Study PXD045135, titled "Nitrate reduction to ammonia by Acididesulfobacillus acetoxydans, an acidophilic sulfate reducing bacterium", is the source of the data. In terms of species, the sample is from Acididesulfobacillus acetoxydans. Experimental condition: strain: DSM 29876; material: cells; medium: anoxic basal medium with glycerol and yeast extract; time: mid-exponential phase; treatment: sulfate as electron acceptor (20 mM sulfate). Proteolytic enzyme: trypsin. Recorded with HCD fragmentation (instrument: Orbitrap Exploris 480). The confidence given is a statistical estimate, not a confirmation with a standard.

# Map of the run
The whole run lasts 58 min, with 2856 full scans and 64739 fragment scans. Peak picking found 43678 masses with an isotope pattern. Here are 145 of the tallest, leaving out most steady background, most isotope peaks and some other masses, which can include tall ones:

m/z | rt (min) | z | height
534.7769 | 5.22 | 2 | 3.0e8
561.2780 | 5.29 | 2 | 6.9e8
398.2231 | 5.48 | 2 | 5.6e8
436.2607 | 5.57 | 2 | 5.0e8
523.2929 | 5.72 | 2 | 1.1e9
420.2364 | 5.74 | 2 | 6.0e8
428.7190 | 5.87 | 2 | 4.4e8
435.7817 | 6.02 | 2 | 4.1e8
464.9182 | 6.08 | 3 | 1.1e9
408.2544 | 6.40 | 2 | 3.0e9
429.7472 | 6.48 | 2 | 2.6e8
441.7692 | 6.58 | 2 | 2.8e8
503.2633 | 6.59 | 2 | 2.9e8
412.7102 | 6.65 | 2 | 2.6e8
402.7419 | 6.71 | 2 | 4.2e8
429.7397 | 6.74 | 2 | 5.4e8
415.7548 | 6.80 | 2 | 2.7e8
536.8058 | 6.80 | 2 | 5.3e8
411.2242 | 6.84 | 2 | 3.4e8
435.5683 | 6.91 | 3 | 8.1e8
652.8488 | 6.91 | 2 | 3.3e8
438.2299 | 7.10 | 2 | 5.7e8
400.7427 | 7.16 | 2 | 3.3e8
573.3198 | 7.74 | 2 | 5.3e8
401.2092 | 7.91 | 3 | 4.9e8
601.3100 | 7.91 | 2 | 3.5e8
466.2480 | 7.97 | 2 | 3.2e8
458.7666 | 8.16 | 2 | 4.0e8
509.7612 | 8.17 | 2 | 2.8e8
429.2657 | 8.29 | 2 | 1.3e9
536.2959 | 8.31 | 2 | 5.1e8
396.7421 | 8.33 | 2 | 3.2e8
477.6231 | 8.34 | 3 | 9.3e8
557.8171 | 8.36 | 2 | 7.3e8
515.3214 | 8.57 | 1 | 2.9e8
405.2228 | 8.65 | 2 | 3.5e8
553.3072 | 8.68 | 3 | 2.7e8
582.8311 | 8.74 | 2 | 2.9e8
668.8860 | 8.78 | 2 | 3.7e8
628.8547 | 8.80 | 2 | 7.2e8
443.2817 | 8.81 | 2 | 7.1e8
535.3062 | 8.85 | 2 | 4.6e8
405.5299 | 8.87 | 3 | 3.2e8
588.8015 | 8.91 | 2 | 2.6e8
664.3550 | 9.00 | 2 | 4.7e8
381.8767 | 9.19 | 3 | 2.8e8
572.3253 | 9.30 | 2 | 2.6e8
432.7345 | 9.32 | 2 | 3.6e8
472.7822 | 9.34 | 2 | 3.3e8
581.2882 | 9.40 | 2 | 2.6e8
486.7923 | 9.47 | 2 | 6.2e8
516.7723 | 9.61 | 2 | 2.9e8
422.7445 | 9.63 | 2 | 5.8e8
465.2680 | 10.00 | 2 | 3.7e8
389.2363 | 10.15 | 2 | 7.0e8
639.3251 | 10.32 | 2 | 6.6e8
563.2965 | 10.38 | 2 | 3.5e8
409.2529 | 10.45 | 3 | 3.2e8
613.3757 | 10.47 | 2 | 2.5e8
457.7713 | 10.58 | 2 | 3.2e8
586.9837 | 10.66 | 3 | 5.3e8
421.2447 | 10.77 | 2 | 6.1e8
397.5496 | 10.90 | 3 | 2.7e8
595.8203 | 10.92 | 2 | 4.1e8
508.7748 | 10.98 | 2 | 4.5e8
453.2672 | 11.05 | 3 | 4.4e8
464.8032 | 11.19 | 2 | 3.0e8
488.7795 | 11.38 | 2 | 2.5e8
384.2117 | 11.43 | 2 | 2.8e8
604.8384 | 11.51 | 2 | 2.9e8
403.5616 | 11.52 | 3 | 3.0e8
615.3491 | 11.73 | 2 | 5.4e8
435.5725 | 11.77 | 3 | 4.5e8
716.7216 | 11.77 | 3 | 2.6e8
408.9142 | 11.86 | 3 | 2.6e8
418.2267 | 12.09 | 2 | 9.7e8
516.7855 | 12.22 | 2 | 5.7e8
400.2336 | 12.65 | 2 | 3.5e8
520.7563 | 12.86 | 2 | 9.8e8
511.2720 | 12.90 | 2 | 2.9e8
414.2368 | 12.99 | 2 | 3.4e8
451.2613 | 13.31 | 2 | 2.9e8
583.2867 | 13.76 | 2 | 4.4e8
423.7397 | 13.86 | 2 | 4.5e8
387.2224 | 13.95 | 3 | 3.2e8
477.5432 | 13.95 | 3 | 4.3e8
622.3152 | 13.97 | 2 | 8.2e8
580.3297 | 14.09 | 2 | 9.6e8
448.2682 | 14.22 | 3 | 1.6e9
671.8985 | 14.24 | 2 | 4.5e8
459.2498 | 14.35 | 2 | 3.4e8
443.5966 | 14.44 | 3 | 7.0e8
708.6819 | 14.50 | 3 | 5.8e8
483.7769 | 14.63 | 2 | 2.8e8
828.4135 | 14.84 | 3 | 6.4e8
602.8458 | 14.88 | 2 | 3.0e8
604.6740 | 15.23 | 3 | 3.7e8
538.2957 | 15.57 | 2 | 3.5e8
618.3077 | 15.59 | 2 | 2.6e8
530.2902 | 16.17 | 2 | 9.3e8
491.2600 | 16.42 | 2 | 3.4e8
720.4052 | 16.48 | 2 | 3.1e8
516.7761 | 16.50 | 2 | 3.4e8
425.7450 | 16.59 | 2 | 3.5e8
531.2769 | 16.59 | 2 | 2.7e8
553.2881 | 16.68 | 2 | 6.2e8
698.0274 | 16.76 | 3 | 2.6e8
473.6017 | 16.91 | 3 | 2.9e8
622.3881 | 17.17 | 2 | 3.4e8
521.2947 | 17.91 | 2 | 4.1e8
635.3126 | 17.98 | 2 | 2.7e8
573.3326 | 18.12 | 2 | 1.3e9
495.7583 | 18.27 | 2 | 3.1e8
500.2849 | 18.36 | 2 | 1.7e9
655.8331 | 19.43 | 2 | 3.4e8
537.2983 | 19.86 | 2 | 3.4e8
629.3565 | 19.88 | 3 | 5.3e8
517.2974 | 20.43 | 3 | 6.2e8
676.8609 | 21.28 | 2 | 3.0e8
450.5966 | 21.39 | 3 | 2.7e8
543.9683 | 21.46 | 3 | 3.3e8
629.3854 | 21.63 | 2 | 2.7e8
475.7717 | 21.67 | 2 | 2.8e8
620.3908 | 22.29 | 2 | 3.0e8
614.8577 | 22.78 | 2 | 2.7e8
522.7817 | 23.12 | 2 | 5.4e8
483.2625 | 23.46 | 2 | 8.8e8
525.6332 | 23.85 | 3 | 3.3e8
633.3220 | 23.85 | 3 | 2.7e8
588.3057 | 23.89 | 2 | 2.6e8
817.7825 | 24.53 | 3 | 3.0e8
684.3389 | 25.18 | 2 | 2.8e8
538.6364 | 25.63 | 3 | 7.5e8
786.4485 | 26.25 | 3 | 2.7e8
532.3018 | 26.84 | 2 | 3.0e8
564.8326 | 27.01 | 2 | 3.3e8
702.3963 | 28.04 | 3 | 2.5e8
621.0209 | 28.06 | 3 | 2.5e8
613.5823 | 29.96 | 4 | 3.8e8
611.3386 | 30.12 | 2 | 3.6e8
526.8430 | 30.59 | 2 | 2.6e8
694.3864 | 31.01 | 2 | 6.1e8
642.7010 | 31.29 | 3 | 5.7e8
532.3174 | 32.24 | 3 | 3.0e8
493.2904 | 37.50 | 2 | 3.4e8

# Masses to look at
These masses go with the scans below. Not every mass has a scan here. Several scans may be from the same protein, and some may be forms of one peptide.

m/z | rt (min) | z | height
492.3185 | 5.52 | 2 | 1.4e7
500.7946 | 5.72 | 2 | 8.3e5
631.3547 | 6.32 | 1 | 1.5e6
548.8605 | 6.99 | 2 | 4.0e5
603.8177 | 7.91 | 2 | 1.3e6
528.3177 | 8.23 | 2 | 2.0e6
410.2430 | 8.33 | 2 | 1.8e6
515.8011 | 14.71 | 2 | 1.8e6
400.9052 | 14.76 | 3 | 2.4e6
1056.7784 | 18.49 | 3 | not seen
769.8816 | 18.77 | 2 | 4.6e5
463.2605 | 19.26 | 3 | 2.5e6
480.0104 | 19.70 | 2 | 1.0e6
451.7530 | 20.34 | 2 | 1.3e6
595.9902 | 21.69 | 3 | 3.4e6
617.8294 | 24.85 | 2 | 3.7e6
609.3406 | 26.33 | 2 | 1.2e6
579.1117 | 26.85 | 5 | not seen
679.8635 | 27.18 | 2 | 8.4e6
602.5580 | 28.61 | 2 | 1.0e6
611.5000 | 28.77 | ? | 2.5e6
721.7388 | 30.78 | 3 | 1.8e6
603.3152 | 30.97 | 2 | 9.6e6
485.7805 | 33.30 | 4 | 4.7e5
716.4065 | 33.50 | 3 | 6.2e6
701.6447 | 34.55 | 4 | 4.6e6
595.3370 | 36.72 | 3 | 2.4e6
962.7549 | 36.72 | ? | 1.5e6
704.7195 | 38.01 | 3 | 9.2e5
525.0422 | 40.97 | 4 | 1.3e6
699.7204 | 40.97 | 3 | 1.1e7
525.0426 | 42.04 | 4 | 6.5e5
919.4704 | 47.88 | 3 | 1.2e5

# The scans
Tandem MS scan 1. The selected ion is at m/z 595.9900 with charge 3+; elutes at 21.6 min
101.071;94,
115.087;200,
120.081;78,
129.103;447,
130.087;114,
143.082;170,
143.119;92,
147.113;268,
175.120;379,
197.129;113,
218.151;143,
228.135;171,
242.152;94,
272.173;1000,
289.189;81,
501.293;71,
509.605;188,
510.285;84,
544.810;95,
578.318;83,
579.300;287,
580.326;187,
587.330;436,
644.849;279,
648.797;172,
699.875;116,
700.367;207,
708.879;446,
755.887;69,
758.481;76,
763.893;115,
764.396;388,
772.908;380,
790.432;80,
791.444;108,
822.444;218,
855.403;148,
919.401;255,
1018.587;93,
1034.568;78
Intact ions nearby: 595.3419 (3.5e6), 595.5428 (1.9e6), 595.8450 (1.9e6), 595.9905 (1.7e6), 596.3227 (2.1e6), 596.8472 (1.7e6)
Peak assignments: 147.113 y1 +K; 218.151 y2 +A; 289.189 y3 +A; 501.293 y9 2+; 544.810 y10 2+ +S; 580.326 y11 2+ +A; 644.849 y12 2+ +E; 708.879 y13 2+ +Q; 772.908 y14 2+ +Q; 822.444 y15 2+ +V; 143.082 b2 +AA; 242.152 b3 +V; 129.103 y1-H2O; 130.087 y1-NH3; 699.875 y13-H2O 2+; 700.367 y13-NH3 2+; 764.396 y14-NH3 2+; 115.087 a2; 228.135 int. VQ; 101.071 imm(Q)
Shortlist:
#1 AAVQQEASSLRNELAAK (99%)
From: NlpC/P60 family (DEACI_1563, A0A8S0W3F5)

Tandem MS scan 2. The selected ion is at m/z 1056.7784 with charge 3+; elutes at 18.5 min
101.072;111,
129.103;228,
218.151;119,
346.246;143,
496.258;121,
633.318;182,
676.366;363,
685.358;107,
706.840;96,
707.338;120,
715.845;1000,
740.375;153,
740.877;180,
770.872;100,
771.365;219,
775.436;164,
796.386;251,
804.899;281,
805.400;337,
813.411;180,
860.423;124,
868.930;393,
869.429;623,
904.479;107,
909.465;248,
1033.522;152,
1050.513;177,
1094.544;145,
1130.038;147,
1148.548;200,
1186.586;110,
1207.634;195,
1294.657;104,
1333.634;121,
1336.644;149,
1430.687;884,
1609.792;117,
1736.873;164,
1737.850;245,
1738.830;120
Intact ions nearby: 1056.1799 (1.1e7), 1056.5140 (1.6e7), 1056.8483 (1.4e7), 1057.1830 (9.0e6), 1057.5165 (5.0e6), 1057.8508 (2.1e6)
Peak assignments: no assignments
Shortlist: not identified
Several fragments fit a peptide of similar m/z: YGKFHYLGQLSGQEQPGQDEEVSQDKAK, 3+, precursor 1056.18. Ions: 218.151 y2; 346.246 y3; 496.258 b4; 633.318 b5; 676.366 y6; 775.436 y7; 904.479 y8; 909.465 b7; 1033.522 y9; 1094.544 b9; 1148.548 y10; 1294.657 b11

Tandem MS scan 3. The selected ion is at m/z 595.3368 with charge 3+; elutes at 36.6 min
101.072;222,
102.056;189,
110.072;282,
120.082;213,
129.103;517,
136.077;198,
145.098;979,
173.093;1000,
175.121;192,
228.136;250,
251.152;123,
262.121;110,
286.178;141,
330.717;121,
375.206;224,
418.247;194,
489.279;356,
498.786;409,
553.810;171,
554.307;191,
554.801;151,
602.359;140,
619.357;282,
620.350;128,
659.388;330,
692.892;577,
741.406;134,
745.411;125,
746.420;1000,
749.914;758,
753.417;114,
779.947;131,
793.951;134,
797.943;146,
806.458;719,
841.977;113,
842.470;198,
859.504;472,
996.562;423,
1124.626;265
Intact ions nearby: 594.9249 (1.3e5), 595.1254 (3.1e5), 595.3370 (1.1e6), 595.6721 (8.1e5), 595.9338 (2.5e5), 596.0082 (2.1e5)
Peak assignments: 175.121 y1 +R; 418.247 y4 +TAA; 489.279 y5 +A; 602.359 y6 +I; 659.388 y7 +G; 746.420 y8 +S; 859.504 y9 +L; 996.562 y10 +H; 498.786 y10 2+; 1124.626 y11 +Q; 619.357 y12 2+ +L; 692.892 y13 2+ +F; 749.914 y14 2+ +N; 806.458 y15 2+ +L; 841.977 y16 2+ +A; 173.093 b2 +TA; 286.178 b3 +L; 842.470 y9-NH3; 553.810 y11-H2O 2+; 741.406 y14-NH3 2+; 797.943 y15-NH3 2+; 554.307 b10-H2O 2+; 554.801 b10-NH3 2+; 145.098 a2; 228.136 int. LN; 251.152 int. HL; 262.121 int. NF; 375.206 int. LNF; 101.072 imm(Q); 110.072 imm(H); 120.082 imm(F)
Shortlist:
#1 TALNFLQHLSGIATAAR (99%)
From: Probable nicotinate-nucleotide pyrophosphorylase [carboxylating] (DEACI_0556, A0A8S0WE80)

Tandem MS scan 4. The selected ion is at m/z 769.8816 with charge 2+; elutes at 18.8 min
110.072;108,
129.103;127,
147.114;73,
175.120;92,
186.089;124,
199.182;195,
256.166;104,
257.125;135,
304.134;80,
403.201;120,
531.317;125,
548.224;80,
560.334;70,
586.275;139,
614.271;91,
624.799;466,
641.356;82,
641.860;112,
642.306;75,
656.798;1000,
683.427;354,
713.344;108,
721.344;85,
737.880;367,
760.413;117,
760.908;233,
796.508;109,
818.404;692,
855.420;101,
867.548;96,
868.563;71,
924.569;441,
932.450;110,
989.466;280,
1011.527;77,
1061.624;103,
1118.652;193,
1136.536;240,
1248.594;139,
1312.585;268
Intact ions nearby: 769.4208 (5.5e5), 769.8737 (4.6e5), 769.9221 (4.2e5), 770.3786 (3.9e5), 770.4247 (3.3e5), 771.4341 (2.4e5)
Peak assignments: 175.120 y1 +R; 818.404 y8; 932.450 y9 +N; 989.466 y10 +G; 1136.536 y11 +F; 256.166 b3 +VGV; 403.201 b4 +M[+15.9949]; 721.344 b7 +FGN; 129.103 a2; 304.134 int. GVM[+15.9949]
Shortlist:
#1 VGVM[+15.9949]FGNPETTTGGR (90%)
From: Protein RecA (recA, A0A8S0WQA3)
Probable co-eluting peptide: ANAYGHGALPVAGALR, 2+, precursor 769.42. Ions: 186.089 b2; 257.125 b3; 614.271 b6; 683.427 y7; 796.508 y8; 855.420 b9; 867.548 y9; 924.569 y10; 1061.624 y11; 1118.652 y12

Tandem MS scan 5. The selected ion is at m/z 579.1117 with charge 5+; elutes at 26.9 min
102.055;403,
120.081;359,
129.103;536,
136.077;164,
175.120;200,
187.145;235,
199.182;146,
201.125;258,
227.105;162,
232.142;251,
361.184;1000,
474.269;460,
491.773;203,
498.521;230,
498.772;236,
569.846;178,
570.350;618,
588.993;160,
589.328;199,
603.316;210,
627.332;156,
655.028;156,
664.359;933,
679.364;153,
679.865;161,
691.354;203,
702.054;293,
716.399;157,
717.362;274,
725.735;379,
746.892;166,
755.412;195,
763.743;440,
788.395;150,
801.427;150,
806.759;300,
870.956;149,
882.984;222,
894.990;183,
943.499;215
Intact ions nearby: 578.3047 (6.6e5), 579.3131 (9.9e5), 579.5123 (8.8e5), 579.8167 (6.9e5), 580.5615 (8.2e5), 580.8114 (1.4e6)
Peak assignments: 175.120 y1 +R; 232.142 y2 +G; 361.184 y3 +E; 474.269 y4 +I; 603.316 y5 +E; 717.362 y6 +N; 788.395 y7 +A; 882.984 b15 2+; 588.993 b15 3+; 664.359 b17 3+ +PE; 702.054 b18 3+ +I; 725.735 b19 3+ +A; 763.743 b20 3+ +N; 806.759 b21 3+ +E; 227.105 int. PE; 102.055 imm(E); 120.081 imm(F); 589.328 b15 3+ iso1
Shortlist:
#1 LGQGKENVKEFLRQHPEIANEIEGR (90%)
From: Protein RecA (recA, A0A8S0WQA3)

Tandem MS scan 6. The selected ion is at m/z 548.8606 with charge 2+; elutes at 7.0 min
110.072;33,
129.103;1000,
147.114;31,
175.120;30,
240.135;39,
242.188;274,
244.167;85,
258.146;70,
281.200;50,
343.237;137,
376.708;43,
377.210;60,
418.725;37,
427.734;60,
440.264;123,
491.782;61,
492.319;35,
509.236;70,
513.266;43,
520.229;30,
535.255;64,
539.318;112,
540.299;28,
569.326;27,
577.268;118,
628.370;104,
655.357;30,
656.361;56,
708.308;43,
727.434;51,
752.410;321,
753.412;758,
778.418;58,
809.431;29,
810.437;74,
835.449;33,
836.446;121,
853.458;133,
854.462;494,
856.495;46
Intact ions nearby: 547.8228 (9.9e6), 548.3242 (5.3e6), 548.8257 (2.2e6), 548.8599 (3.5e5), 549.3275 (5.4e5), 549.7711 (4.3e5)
Peak assignments: 147.114 y1 +K; 628.370 y6; 727.434 y7 +V; 492.319 y9 2+ +KK; 242.188 b2 +IK; 129.103 y1-H2O
Shortlist:
#1 IKKVPVVADK (90%)
From: CBS domain protein (DEACI_0293, A0A8S0XUR8)
Probable co-eluting peptide: LKTPSQPPAR, 2+, precursor 547.82. Ions: 175.120 y1; 343.237 b3; 440.264 y4; 655.357 y6; 752.410 y7; 853.458 y8

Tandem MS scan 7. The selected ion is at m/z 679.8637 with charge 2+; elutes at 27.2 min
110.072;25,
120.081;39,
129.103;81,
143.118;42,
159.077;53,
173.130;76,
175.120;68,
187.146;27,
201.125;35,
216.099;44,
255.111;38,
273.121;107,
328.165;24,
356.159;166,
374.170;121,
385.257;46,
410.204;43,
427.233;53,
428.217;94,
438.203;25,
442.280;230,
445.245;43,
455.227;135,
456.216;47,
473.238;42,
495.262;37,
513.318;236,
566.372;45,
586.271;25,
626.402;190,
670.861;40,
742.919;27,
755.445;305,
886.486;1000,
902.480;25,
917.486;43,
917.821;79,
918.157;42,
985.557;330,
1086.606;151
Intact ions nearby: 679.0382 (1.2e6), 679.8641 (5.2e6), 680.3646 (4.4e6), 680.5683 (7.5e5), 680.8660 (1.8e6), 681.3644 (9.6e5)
Peak assignments: 175.120 y1 +R; 385.257 y3 +PL; 442.280 y4 +G; 513.318 y5 +A; 626.402 y6 +L; 755.445 y7 +E; 886.486 y8 +M; 985.557 y9 +V; 1086.606 y10 +T; 159.077 b2 +TG; 273.121 b3 +N; 374.170 b4 +T; 473.238 b5 +V; 255.111 b3-H2O; 356.159 b4-H2O; 455.227 b5-H2O; 456.216 b5-NH3; 586.271 b6-H2O; 445.245 a5; 670.861 precursor-H2O 2+; 173.130 int. TV-CO; 201.125 int. TV; 216.099 int. NT
Shortlist:
#1 TGNTVMELAGPLR (99%)
From: Probable nicotinate-nucleotide pyrophosphorylase [carboxylating] (DEACI_0556, A0A8S0WE80)

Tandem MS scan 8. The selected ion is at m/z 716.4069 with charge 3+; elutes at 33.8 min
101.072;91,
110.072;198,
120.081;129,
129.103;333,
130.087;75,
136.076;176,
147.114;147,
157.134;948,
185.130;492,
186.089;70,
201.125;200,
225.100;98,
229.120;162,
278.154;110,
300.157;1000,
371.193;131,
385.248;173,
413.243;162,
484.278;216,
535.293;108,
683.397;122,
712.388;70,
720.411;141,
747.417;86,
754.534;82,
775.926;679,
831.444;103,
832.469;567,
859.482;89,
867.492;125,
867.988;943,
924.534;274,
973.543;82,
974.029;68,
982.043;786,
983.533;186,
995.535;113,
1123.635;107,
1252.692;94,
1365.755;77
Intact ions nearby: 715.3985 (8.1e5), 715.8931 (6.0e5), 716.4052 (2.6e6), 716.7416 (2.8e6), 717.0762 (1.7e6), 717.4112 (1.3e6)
Peak assignments: 147.114 y1 +K; 278.154 y2 +M; 535.293 y5 +GSI; 720.411 y7 +GK; 995.535 y9 +QF; 1123.635 y10 +K; 1365.755 y12 +IE; 747.417 y13 2+ +Q; 775.926 y14 2+ +G; 832.469 y15 2+ +L; 867.988 y16 2+ +A; 924.534 y17 2+ +I; 982.043 y18 2+ +D; 185.130 b2 +AL; 300.157 b3 +D; 413.243 b4 +I; 484.278 b5 +A; 129.103 y1-H2O; 130.087 y1-NH3; 859.482 y16-NH3 2+; 157.134 a2; 385.248 a4; 186.089 int. GQ; 201.125 int. SI; 229.120 int. LD; 371.193 int. QIE; 101.072 imm(Q); 120.081 imm(F)
Shortlist:
#1 ALDIALGQIEKQFGKGSIMK (99%)
From: Protein RecA (recA, A0A8S0WQA3)

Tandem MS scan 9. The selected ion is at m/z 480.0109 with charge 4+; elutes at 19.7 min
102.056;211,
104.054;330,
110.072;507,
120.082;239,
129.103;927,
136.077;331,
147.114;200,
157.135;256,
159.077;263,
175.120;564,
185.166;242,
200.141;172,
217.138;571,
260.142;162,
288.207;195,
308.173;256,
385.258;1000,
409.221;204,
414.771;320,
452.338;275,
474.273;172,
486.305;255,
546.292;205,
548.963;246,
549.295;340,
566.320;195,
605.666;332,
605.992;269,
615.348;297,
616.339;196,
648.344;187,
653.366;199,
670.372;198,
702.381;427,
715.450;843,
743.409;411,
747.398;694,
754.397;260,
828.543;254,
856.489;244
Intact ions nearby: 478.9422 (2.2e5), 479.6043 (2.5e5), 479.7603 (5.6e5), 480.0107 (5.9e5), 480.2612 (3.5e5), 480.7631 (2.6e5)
Peak assignments: 175.120 y1 +R; 288.207 y2 +L; 385.258 y3 +P; 486.305 y4 +T; 615.348 y5 +E; 308.173 y5 2+; 743.409 y6 +Q; 856.489 y7 +L; 566.320 y9 2+ +M[+15.9949]K; 754.397 y12 2+ +VNY; 548.963 y13 3+ +H; 605.666 y15 3+ +GI; 159.077 b2 +TG; 409.221 b4 +IH; 102.056 imm(E); 104.054 imm(M); 110.072 imm(H); 136.077 imm(Y); 549.295 y13 3+ iso1
Shortlist:
#1 TGIHVNYM[+15.9949]KLQETPLR as its M+1 isotope (99%)
From: Family 1 extracellular solute-binding protein (DEACI_1562, A0A8S0W7L6)

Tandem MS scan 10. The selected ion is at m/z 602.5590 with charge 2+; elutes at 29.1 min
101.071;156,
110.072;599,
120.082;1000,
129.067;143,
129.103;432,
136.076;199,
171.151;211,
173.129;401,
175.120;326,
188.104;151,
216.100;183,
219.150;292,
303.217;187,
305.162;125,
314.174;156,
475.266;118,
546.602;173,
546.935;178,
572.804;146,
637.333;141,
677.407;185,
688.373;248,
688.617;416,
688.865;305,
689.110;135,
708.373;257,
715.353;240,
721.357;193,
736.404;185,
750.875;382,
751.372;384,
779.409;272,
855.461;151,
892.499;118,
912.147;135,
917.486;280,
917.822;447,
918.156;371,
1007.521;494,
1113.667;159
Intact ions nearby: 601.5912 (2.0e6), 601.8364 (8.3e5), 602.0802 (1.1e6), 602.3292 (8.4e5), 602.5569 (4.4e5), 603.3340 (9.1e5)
Peak assignments: no assignments
Shortlist: no peptide assigned

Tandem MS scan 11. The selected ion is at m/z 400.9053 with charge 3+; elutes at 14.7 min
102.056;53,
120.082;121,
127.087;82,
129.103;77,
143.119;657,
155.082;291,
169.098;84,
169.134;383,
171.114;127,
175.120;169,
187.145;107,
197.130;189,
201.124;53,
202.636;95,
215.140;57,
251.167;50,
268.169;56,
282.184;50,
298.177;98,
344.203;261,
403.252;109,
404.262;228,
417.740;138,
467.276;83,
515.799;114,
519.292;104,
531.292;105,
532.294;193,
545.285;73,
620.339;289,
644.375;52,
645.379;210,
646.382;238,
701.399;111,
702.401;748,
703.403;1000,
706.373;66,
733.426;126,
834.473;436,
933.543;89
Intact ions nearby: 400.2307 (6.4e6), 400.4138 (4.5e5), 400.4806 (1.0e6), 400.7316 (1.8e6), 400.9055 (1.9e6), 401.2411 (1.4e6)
Peak assignments: 404.262 y3 +TRK; 202.636 y3 2+; 519.292 y4 +D; 620.339 y5 +T; 733.426 y6 +I; 834.473 y7 +T; 417.740 y7 2+; 933.543 y8 +V; 467.276 y8 2+; 515.799 y9 2+ +P; 344.203 y9 3+; 171.114 b2 +GL; 268.169 b3 +P; 129.103 y1-H2O; 143.119 a2; 298.177 int. PVT
Shortlist:
#1 GLPVTITDTRK (99%)
From: Probable nicotinate-nucleotide pyrophosphorylase [carboxylating] (DEACI_0556, A0A8S0WE80)

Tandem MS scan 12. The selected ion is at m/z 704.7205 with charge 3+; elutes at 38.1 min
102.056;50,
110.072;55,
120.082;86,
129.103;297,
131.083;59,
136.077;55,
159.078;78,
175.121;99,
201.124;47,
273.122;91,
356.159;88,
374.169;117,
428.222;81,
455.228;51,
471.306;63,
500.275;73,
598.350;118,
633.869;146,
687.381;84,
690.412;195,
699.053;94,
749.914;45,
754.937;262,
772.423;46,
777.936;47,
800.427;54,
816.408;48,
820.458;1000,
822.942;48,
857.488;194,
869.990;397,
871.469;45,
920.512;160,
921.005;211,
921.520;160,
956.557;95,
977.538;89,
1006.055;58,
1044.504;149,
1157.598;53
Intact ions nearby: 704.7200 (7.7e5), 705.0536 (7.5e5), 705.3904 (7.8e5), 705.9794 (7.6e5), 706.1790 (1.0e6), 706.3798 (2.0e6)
Compared with scan 7, this peptide measures about 753.43 Da heavier. The peaks in common include scan 7's b2, b3, b4 and y1.
Peak assignments: 175.121 y1 +R; 772.423 y7; 598.350 y11 2+; 633.869 y12 2+ +A; 690.412 y13 2+ +L; 754.937 y14 2+ +E; 820.458 y15 2+ +M; 869.990 y16 2+ +V; 920.512 y17 2+ +T; 977.538 y18 2+ +N; 1006.055 y19 2+ +G; 159.078 b2 +TG; 273.122 b3 +N; 374.169 b4 +T; 356.159 b4-H2O; 455.228 b5-H2O; 131.083 a2; 699.053 precursor-NH3 3+; 201.124 int. TV; 102.056 imm(E)
Shortlist:
#1 TGNTVMELAGPLRGILQGER (99%)
From: Probable nicotinate-nucleotide pyrophosphorylase [carboxylating] (DEACI_0556, A0A8S0WE80)

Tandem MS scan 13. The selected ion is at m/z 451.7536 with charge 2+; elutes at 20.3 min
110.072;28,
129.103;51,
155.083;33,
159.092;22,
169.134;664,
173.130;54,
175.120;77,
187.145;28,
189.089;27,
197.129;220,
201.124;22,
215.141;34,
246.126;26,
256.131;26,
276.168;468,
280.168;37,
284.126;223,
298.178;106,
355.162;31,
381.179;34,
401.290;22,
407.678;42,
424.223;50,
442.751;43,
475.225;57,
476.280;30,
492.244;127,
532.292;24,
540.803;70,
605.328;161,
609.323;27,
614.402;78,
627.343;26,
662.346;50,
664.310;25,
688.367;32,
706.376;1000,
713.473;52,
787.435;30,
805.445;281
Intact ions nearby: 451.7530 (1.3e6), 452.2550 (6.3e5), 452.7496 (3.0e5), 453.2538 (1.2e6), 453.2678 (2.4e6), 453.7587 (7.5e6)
Peak assignments: 175.120 y1 +R; 276.168 y2 +T; 492.244 y4 +TD; 605.328 y5 +I; 706.376 y6 +T; 805.445 y7 +V; 197.129 b2 +PV; 298.178 b3 +T; 627.343 b6 +ITD; 688.367 y6-H2O; 787.435 y7-H2O; 280.168 b3-H2O; 609.323 b6-H2O; 169.134 a2; 442.751 precursor-H2O 2+; 173.130 int. VT-CO; 187.145 int. TI-CO; 201.124 int. VT; 215.141 int. TI
Shortlist:
#1 PVTITDTR (99%)
From: Probable nicotinate-nucleotide pyrophosphorylase [carboxylating] (DEACI_0556, A0A8S0WE80)

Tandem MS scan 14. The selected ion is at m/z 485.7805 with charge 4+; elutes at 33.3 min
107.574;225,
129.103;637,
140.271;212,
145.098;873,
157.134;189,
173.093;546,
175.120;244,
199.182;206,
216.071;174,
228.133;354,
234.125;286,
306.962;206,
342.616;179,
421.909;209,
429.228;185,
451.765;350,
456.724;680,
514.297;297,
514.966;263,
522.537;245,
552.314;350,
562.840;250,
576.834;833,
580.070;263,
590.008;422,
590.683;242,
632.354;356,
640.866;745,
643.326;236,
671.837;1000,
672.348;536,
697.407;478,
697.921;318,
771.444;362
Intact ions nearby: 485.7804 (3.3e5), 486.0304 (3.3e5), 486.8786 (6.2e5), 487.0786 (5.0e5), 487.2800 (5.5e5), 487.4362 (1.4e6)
Compared with scan 3, the neutral mass is about 156.10 Da heavier. The peaks in common include that scan's b2 and y1. Moved by the same mass, divided by the ion's charge: scan 3's y10 2+ to 576.834 (y11 2+ here), y12 2+ to 697.407 (y13 2+ here).
Peak assignments: 175.120 y1 +R; 451.765 y9 2+; 576.834 y11 2+ +HL; 640.866 y12 2+ +Q; 697.407 y13 2+ +L; 514.297 y14 3+ +F; 552.314 y15 3+ +N; 590.008 y16 3+ +L; 173.093 b2 +TA; 632.354 y12-NH3 2+; 145.098 a2; 228.133 int. LN
Shortlist:
#1 TALNFLQHLSGIATAARR (90%)
From: Probable nicotinate-nucleotide pyrophosphorylase [carboxylating] (DEACI_0556, A0A8S0WE80)

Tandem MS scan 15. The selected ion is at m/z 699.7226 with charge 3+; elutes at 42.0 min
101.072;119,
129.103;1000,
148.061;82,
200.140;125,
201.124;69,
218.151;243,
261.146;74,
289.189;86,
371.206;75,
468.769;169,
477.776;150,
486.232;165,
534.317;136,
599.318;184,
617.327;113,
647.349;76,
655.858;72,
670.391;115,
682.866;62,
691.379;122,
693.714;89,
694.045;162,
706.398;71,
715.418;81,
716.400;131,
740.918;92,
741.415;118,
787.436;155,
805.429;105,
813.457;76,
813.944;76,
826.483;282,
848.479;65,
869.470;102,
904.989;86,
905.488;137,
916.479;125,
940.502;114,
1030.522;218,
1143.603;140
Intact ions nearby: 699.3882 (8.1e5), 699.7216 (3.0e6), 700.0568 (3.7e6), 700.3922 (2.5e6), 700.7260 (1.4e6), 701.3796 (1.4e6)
Peak assignments: 218.151 y2 +KA; 289.189 y3 +A; 617.327 y6 +EQA; 716.400 y7 +V; 787.436 y8 +A; 916.479 y9 +E; 1030.522 y10 +N; 1143.603 y11 +L; 371.206 b3 +RVD; 486.232 b4 +D; 599.318 b5 +L; 826.483 b7 +VK; 477.776 b8 2+ +Q; 534.317 b9 2+ +L; 655.858 b11 2+ +NE; 691.379 b12 2+ +A; 740.918 b13 2+ +V; 805.429 b14 2+ +E; 869.470 b15 2+ +Q; 904.989 b16 2+ +A; 940.502 b17 2+ +A; 200.140 y2-H2O; 201.124 y2-NH3; 468.769 b8-H2O 2+; 647.349 b11-NH3 2+; 682.866 b12-NH3 2+; 693.714 precursor-H2O 3+; 694.045 precursor-NH3 3+; 101.072 imm(Q); 741.415 b13 2+ iso1; 905.488 b16 2+ iso1
Shortlist:
#1 RVDDLVKQLNEAVEQAAKA (99%)
From: Prismane_assoc: hybrid cluster protein-associated redox disulfide domain (DEACI_0214, A0A8S0WHT9)

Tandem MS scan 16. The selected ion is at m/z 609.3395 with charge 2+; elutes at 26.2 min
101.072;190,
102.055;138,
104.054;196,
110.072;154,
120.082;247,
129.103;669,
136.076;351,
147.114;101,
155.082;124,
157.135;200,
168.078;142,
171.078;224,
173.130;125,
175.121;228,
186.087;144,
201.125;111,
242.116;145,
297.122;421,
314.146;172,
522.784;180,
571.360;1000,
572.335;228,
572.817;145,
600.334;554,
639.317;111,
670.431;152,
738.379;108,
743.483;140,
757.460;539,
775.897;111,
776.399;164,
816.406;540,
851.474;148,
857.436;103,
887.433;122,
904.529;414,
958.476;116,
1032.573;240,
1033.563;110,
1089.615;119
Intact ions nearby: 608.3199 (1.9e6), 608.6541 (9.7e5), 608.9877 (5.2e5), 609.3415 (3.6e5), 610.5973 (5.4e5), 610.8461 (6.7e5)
Peak assignments: 175.121 y1 +R; 571.360 y5; 670.431 y6 +V; 757.460 y7 +S; 904.529 y8 +F; 1032.573 y9 +Q; 1089.615 y10 +G; 186.087 b2 +QG; 314.146 b3 +Q; 168.078 b2-H2O; 297.122 b3-NH3; 101.072 a1; 600.334 precursor-H2O 2+; 173.130 int. LS-CO; 201.125 int. LS; 120.082 imm(F)
Shortlist:
#1 QGQFSVPVLSR (99%)
From: Spore germination protein YaaH (DEACI_1970, A0ABM9RDA9)

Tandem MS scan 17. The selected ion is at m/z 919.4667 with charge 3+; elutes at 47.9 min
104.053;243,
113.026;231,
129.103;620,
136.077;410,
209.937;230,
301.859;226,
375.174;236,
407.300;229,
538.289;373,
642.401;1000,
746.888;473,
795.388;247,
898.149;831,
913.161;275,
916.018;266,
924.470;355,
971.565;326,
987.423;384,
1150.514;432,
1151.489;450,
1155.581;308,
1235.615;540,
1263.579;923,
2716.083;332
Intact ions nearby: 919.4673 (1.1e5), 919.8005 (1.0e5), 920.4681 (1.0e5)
Peak assignments: 642.401 y6; 971.565 y9 +SEI; 746.888 y13 2+; 136.077 b3 2+ +RGG; 987.423 b9; 1263.579 b11 +YI
Shortlist:
#1 RGGQEGWTDYIPNYFSEIPGLISR as its M+1 isotope (60%)
#2 something unlisted (40%)
From: 4-hydroxybutyrate coenzyme A transferase (DEACI_3471, A0A8S0X752), if the peptide is right

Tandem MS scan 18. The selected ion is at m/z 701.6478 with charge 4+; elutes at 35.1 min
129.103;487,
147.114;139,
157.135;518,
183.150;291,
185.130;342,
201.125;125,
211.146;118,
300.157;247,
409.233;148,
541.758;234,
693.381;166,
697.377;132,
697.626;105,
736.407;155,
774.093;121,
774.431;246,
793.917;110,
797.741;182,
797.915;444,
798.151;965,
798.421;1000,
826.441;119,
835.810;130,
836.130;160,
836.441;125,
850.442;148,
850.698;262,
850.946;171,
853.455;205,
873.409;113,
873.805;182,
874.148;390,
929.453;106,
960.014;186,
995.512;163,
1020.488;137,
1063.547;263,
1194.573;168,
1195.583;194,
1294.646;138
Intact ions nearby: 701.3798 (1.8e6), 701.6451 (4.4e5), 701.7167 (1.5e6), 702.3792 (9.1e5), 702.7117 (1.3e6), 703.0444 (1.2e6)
Relative to scan 8, this peptide measures about 656.36 Da heavier. Recurring here: scan 8's b2, b3 and y1.
Peak assignments: 147.114 y1 +K; 826.441 y16 2+; 736.407 y21 3+; 774.093 y22 3+ +L; 873.805 y25 3+ +DIA; 185.130 b2 +AL; 300.157 b3 +D; 129.103 y1-H2O; 201.125 y2-NH3; 157.135 a2; 697.377 precursor-NH3 4+; 697.626 precursor-NH3 4+ iso1; 774.431 y22 3+ iso1
Shortlist:
#1 ALDIALGQIEKQFGKGSIMKLGEASAK (60%)
#2 something unlisted (40%)
From: Protein RecA (recA, A0A8S0WQA3), if the peptide is right

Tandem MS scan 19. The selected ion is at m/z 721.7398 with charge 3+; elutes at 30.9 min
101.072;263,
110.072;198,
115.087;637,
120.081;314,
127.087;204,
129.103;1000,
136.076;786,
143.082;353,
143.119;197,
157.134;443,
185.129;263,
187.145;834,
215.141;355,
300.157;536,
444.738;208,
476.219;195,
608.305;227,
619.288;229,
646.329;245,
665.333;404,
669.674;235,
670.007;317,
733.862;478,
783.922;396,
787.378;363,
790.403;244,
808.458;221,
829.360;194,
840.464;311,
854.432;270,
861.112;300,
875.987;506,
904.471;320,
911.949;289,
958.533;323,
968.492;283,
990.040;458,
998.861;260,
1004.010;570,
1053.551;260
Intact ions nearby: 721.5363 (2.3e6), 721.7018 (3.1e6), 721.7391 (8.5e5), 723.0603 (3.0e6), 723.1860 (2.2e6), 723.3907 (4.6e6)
Against scan 8, the neutral mass is about 16.00 Da heavier. Recurring here: scan 8's b2 and b3. Moved by the same mass, divided by the ion's charge: that scan's y14 2+ to 783.922, y15 2+ to 840.464, y16 2+ to 875.987, y18 2+ to 990.040.
Peak assignments: 783.922 y14 2+; 840.464 y15 2+ +L; 875.987 y16 2+ +A; 990.040 y18 2+ +DI; 185.129 b2 +AL; 300.157 b3 +D; 129.103 y1-H2O; 157.134 a2; 101.072 imm(Q); 120.081 imm(F)
Shortlist:
#1 ALDIALGQIEKQFGKGSIM[+15.9949]K (90%)
From: Protein RecA (recA, A0A8S0WQA3)

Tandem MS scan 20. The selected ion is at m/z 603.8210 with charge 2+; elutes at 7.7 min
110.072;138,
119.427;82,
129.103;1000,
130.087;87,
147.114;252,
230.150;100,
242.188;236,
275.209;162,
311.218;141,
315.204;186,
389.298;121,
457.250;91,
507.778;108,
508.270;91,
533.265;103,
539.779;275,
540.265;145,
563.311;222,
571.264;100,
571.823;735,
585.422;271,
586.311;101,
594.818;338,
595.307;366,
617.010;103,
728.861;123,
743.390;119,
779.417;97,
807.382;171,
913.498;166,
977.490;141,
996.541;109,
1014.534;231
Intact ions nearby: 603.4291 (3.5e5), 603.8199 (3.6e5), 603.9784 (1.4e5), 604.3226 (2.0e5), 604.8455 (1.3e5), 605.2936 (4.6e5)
Peak assignments: 147.114 y1 +K; 571.264 y4 +NYM[+15.9949]; 807.382 y6 +HV; 977.490 y8 +GI; 539.779 y9 2+ +T; 230.150 b2 +KT; 913.498 b8; 457.250 b8 2+; 129.103 y1-H2O; 130.087 y1-NH3; 743.390 y6-CH4SO; 507.778 y9-CH4SO 2+; 571.823 precursor-CH4SO 2+; 594.818 precursor-H2O 2+; 595.307 precursor-NH3 2+; 110.072 imm(H)
Shortlist:
#1 KTGIHVNYM[+15.9949]K (99%)
From: Family 1 extracellular solute-binding protein (DEACI_1562, A0A8S0W7L6)

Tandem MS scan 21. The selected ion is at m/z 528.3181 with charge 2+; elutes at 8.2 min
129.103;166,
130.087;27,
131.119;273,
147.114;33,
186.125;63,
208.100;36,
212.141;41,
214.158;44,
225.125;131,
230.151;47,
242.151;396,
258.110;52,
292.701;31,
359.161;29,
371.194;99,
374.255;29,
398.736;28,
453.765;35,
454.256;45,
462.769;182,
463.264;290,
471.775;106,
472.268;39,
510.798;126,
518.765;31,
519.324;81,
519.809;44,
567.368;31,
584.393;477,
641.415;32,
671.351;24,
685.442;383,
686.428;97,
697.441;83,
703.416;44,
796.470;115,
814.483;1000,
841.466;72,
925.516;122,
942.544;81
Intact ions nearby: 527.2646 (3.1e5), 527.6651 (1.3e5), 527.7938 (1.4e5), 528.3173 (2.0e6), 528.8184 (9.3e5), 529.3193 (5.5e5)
Peak assignments: 147.114 y1 +K; 374.255 y3 +RA; 584.393 y5 +PL; 292.701 y5 2+; 685.442 y6 +T; 814.483 y7 +E; 942.544 y8 +Q; 471.775 y8 2+; 242.151 b2 +LQ; 371.194 b3 +E; 129.103 y1-H2O; 130.087 y1-NH3; 567.368 y5-NH3; 796.470 y7-H2O; 398.736 y7-H2O 2+; 925.516 y8-NH3; 462.769 y8-H2O 2+; 463.264 y8-NH3 2+; 225.125 b2-NH3; 214.158 a2; 519.809 precursor-NH3 2+; 258.110 int. QE; 359.161 int. QET
Shortlist:
#1 LQETPLRAK (99%)
From: Family 1 extracellular solute-binding protein (DEACI_1562, A0A8S0W7L6)

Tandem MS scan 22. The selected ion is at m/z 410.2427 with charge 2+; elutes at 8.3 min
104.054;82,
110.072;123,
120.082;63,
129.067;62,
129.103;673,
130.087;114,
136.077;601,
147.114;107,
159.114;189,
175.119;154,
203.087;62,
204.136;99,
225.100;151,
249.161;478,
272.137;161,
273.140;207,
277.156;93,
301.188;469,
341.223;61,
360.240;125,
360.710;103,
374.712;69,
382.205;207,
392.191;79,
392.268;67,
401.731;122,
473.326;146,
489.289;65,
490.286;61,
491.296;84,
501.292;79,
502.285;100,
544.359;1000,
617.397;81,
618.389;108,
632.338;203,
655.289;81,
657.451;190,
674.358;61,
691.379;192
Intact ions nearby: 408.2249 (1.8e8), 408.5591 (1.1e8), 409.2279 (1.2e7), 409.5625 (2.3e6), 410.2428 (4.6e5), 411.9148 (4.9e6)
Peak assignments: 147.114 y1 +K; 204.136 y2 +G; 301.188 y3 +P; 691.379 y6 +NYL; 129.103 y1-H2O; 130.087 y1-NH3; 674.358 y6-NH3; 501.292 b4-H2O; 401.731 precursor-NH3 2+; 136.077 imm(Y)
Shortlist:
#1 KNYLPGK (95%)
From: 4-hydroxybutyrate coenzyme A transferase (DEACI_3471, A0A8S0X752)

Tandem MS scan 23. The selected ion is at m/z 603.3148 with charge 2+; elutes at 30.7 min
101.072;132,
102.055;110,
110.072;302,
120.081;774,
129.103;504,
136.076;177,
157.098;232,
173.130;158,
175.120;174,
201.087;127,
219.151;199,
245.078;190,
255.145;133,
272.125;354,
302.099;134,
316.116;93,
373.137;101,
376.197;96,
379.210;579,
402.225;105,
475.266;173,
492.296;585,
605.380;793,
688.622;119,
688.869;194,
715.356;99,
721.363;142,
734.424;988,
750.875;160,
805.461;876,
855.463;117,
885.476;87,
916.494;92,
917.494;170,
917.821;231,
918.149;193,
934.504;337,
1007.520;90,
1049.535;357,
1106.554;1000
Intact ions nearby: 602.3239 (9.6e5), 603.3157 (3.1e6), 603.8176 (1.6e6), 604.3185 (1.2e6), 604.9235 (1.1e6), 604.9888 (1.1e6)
Peak assignments: 379.210 y3 +GRF; 492.296 y4 +L; 605.380 y5 +L; 734.424 y6 +E; 805.461 y7 +A; 934.504 y8 +E; 1049.535 y9 +D; 1106.554 y10 +G; 157.098 b2 +VG; 272.125 b3 +D; 475.266 y4-NH3; 916.494 y8-H2O; 129.103 a2; 201.087 int. EA; 245.078 int. DE; 302.099 int. GDE; 316.116 int. DEA; 373.137 int. GDEA; 102.055 imm(E); 120.081 imm(F)
Shortlist:
#1 VGDEAELLGRF (99%)
From: MOSC domain (DEACI_2397, A0A8S0W8C3)

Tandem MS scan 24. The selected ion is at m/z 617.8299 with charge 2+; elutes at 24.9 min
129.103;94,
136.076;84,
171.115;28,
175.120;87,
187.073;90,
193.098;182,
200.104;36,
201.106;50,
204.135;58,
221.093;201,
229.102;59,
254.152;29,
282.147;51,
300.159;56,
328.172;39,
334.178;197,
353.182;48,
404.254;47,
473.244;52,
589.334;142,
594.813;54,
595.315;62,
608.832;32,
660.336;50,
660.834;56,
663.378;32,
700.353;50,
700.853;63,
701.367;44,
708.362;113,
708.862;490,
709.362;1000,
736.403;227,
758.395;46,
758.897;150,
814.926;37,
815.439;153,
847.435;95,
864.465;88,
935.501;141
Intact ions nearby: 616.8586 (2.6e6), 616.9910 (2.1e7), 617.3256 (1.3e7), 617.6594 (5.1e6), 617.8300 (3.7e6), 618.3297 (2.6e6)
Peak assignments: 204.135 y2 +GK; 404.254 y4 +SL; 589.334 y6 +GQ; 736.403 y7 +F; 864.465 y8 +Q; 935.501 y9 +A; 187.073 b2 +EG; 300.159 b3 +L; 129.103 y1-H2O; 847.435 y8-NH3; 282.147 b3-H2O; 353.182 b4-H2O
Shortlist:
#1 EGLAQFGQSLGK (99%)
From: Cell division protein FtsX (DEACI_0328, A0A8S0WVL9)

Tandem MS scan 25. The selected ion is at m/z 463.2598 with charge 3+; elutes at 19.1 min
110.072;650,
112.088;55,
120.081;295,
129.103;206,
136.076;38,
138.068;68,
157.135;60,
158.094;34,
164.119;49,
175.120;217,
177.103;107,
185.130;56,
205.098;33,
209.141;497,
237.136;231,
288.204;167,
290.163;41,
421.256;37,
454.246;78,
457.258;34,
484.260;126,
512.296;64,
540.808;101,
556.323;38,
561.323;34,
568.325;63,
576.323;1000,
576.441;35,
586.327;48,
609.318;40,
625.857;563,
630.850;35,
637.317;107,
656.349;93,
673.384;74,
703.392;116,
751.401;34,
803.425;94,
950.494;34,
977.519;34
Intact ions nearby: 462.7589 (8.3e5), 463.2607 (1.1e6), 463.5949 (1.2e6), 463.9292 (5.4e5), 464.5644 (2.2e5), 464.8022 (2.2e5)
Peak assignments: 175.120 y1 +R; 673.384 y6; 484.260 y8 2+ +FF; 540.808 y9 2+ +L; 576.323 y10 2+ +A; 625.857 y11 2+ +V; 237.136 b2 +HV; 421.256 b4 +AL; 568.325 b5 +F; 158.094 y1-NH3; 512.296 y4-NH3; 656.349 y6-NH3; 803.425 y7-NH3; 950.494 y8-NH3; 290.163 b3-H2O; 209.141 a2; 457.258 precursor-H2O 3+; 157.135 int. AL-CO; 177.103 int. FG-CO; 185.130 int. AL; 205.098 int. FG; 110.072 imm(H); 112.088 imm(R-NH3); 120.081 imm(F)
Shortlist:
#1 HVALFFGSPTRR (99%)
From: 4-hydroxybutyrate coenzyme A transferase (DEACI_3471, A0A8S0X752)

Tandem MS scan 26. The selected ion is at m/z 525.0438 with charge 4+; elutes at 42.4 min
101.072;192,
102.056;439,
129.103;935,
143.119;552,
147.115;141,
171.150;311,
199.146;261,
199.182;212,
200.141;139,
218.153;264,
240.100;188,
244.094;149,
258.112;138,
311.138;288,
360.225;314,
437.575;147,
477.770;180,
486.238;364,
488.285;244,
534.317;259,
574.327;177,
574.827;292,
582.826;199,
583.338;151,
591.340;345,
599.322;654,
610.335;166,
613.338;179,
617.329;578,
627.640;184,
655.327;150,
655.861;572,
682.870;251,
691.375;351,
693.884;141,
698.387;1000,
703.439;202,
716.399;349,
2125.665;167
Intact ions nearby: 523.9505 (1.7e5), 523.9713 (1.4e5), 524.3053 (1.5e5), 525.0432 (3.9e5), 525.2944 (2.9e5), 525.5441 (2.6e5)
Same neutral mass as scan 15, at another charge and at about the same time. The peaks in common include scan 15's b5, b8 2+, b9 2+, b11 2+, b12 2+, y2, y6 and y7.
Peak assignments: 218.153 y2 +KA; 360.225 y4 +AA; 488.285 y5 +Q; 617.329 y6 +E; 716.399 y7 +V; 486.238 b4; 599.322 b5 +L; 698.387 b6 +V; 477.770 b8 2+ +KQ; 534.317 b9 2+ +L; 591.340 b10 2+ +N; 655.861 b11 2+ +E; 437.575 b11 3+; 691.375 b12 2+ +A; 200.141 y2-H2O; 582.826 b10-NH3 2+; 682.870 b12-NH3 2+; 240.100 int. EQ-H2O; 244.094 int. NE; 258.112 int. EQ; 101.072 imm(Q); 102.056 imm(E)
Shortlist:
#1 RVDDLVKQLNEAVEQAAKA (99%)
From: Prismane_assoc: hybrid cluster protein-associated redox disulfide domain (DEACI_0214, A0A8S0WHT9)

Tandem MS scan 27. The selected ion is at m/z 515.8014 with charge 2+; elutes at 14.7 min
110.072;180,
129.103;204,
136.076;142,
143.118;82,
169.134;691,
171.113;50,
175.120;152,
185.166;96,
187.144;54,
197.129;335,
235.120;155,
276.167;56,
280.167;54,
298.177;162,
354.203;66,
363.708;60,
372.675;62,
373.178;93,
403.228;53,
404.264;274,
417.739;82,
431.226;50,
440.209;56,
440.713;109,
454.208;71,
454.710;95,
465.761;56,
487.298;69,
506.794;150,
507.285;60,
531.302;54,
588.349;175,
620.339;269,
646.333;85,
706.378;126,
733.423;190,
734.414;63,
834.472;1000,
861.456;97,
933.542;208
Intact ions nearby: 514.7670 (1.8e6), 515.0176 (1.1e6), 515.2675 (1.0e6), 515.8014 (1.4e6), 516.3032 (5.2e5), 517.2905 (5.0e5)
Compared with scan 13, the neutral mass is about 128.10 Da heavier. Shared peaks include scan 13's b2 and b3. Shifted by that mass: that scan's y2 to 404.264 (y3 here), y4 to 620.339 (y5 here), y5 to 733.423 (y6 here), y6 to 834.472 (y7 here), y7 to 933.542 (y8 here).
Peak assignments: 404.264 y3 +TRK; 620.339 y5 +TD; 733.423 y6 +I; 834.472 y7 +T; 417.739 y7 2+; 933.542 y8 +V; 197.129 b2 +PV; 298.177 b3 +T; 129.103 y1-H2O; 280.167 b3-H2O; 169.134 a2; 506.794 precursor-H2O 2+; 507.285 precursor-NH3 2+
Shortlist:
#1 PVTITDTRK (99%)
From: Probable nicotinate-nucleotide pyrophosphorylase [carboxylating] (DEACI_0556, A0A8S0WE80)

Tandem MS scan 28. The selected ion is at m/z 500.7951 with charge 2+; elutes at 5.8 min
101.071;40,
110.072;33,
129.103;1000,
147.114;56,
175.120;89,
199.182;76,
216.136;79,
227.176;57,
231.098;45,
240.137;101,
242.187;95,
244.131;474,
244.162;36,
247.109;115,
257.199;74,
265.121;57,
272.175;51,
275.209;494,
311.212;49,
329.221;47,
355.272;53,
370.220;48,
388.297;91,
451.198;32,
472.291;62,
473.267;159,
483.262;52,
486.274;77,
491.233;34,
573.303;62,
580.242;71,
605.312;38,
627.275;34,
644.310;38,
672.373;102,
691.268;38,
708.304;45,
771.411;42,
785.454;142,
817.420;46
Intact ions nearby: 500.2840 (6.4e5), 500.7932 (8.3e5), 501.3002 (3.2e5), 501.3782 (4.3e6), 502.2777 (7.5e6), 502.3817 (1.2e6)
Peak assignments: no assignments
Shortlist: no peptide assigned

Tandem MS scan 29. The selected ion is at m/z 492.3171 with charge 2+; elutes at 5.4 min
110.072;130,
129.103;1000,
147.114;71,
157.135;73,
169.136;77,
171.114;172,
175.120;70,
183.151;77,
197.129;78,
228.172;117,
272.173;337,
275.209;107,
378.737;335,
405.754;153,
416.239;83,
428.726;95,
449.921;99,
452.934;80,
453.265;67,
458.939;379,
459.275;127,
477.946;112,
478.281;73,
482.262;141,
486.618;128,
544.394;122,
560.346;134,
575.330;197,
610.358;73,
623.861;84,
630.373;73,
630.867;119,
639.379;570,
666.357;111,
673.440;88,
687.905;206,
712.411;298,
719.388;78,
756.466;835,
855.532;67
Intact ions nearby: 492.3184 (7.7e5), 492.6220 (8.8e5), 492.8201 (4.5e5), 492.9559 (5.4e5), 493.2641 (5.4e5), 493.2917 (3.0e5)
Peak assignments: 147.114 y1 +K; 275.209 y2 +K; 560.346 y5 +VAD; 756.466 y7 +PV; 378.737 y7 2+; 855.532 y8 +V; 228.172 b2 +KV; 129.103 y1-H2O; 482.262 int. PVVAD; 610.358 int. PVVADK
Shortlist:
#1 KVPVVADKK (99%)
From: CBS domain protein (DEACI_0293, A0A8S0XUR8)

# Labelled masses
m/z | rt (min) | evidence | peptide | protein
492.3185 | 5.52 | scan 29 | KVPVVADKK | CBS domain protein (A0A8S0XUR8)
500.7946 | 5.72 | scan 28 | unknown | -
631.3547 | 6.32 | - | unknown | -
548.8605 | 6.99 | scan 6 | IKKVPVVADK | CBS domain protein (A0A8S0XUR8)
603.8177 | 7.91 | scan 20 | KTGIHVNYM[+15.9949]K | Family 1 extracellular solute-binding protein (A0A8S0W7L6)
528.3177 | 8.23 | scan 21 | LQETPLRAK | Family 1 extracellular solute-binding protein (A0A8S0W7L6)
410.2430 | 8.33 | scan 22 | KNYLPGK | 4-hydroxybutyrate coenzyme A transferase (A0A8S0X752)
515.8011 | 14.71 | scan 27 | PVTITDTRK | Probable nicotinate-nucleotide pyrophosphorylase [carboxylating] (A0A8S0WE80)
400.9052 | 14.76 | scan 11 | GLPVTITDTRK | Probable nicotinate-nucleotide pyrophosphorylase [carboxylating] (A0A8S0WE80)
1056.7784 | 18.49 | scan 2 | unknown | -
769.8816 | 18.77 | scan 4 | VGVM[+15.9949]FGNPETTTGGR | recA
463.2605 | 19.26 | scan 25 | HVALFFGSPTRR | 4-hydroxybutyrate coenzyme A transferase (A0A8S0X752)
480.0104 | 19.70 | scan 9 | TGIHVNYM[+15.9949]KLQETPLR as its M+1 isotope | Family 1 extracellular solute-binding protein (A0A8S0W7L6)
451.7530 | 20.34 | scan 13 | PVTITDTR | Probable nicotinate-nucleotide pyrophosphorylase [carboxylating] (A0A8S0WE80)
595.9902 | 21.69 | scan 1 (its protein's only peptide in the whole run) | AAVQQEASSLRNELAAK | NlpC/P60 family (A0A8S0W3F5) (rests on one peptide)
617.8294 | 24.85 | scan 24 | EGLAQFGQSLGK | Cell division protein FtsX (A0A8S0WVL9)
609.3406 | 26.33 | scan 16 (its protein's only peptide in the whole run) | QGQFSVPVLSR | Spore germination protein YaaH (A0ABM9RDA9) (rests on one peptide)
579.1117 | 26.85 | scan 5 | LGQGKENVKEFLRQHPEIANEIEGR | recA
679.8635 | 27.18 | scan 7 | TGNTVMELAGPLR | Probable nicotinate-nucleotide pyrophosphorylase [carboxylating] (A0A8S0WE80)
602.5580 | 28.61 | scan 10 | unknown | -
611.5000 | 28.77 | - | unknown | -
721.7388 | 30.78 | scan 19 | ALDIALGQIEKQFGKGSIM[+15.9949]K | recA
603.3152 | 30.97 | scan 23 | VGDEAELLGRF | MOSC domain (A0A8S0W8C3)
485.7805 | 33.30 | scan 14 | TALNFLQHLSGIATAARR | Probable nicotinate-nucleotide pyrophosphorylase [carboxylating] (A0A8S0WE80)
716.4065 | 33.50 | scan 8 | ALDIALGQIEKQFGKGSIMK | recA
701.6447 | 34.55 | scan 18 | ALDIALGQIEKQFGKGSIMKLGEASAK (uncertain) | recA, if the peptide is right
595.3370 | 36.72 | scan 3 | TALNFLQHLSGIATAAR | Probable nicotinate-nucleotide pyrophosphorylase [carboxylating] (A0A8S0WE80)
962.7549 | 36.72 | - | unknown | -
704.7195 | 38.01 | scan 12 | TGNTVMELAGPLRGILQGER | Probable nicotinate-nucleotide pyrophosphorylase [carboxylating] (A0A8S0WE80)
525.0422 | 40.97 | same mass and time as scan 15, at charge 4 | RVDDLVKQLNEAVEQAAKA | Prismane_assoc: hybrid cluster protein-associated redox disulfide domain (A0A8S0WHT9)
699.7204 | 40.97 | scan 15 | RVDDLVKQLNEAVEQAAKA | Prismane_assoc: hybrid cluster protein-associated redox disulfide domain (A0A8S0WHT9)
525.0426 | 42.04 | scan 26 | RVDDLVKQLNEAVEQAAKA | Prismane_assoc: hybrid cluster protein-associated redox disulfide domain (A0A8S0WHT9)
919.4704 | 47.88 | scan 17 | RGGQEGWTDYIPNYFSEIPGLISR as its M+1 isotope (uncertain) | 4-hydroxybutyrate coenzyme A transferase (A0A8S0X752), if the peptide is right

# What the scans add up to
- Scans 3, 7, 11, 12, 13, 14 and 27: 7 peptides of Probable nicotinate-nucleotide pyrophosphorylase [carboxylating] (DEACI_0556, A0A8S0WE80). These scans cover residues 78-115 and 122-132 of its 297 residues.
- Scans 4, 5, 8 and 19: 3 peptides of Protein RecA (recA, A0A8S0WQA3). These scans cover residues 9-28, 200-214 and 299-323 of its 346 residues. Scan 18 may belong here too.
- Scans 6 and 29: 2 peptides of CBS domain protein (DEACI_0293, A0A8S0XUR8). These scans cover residues 117-127 of its 148 residues.
- Scans 9, 20 and 21: 3 peptides of Family 1 extracellular solute-binding protein (DEACI_1562, A0A8S0W7L6). These scans cover residues 69-87 of its 435 residues.
- Scans 22 and 25: 2 peptides of 4-hydroxybutyrate coenzyme A transferase (DEACI_3471, A0A8S0X752). These scans cover residues 82-93 and 263-269 of its 436 residues. Scan 17 may belong here too.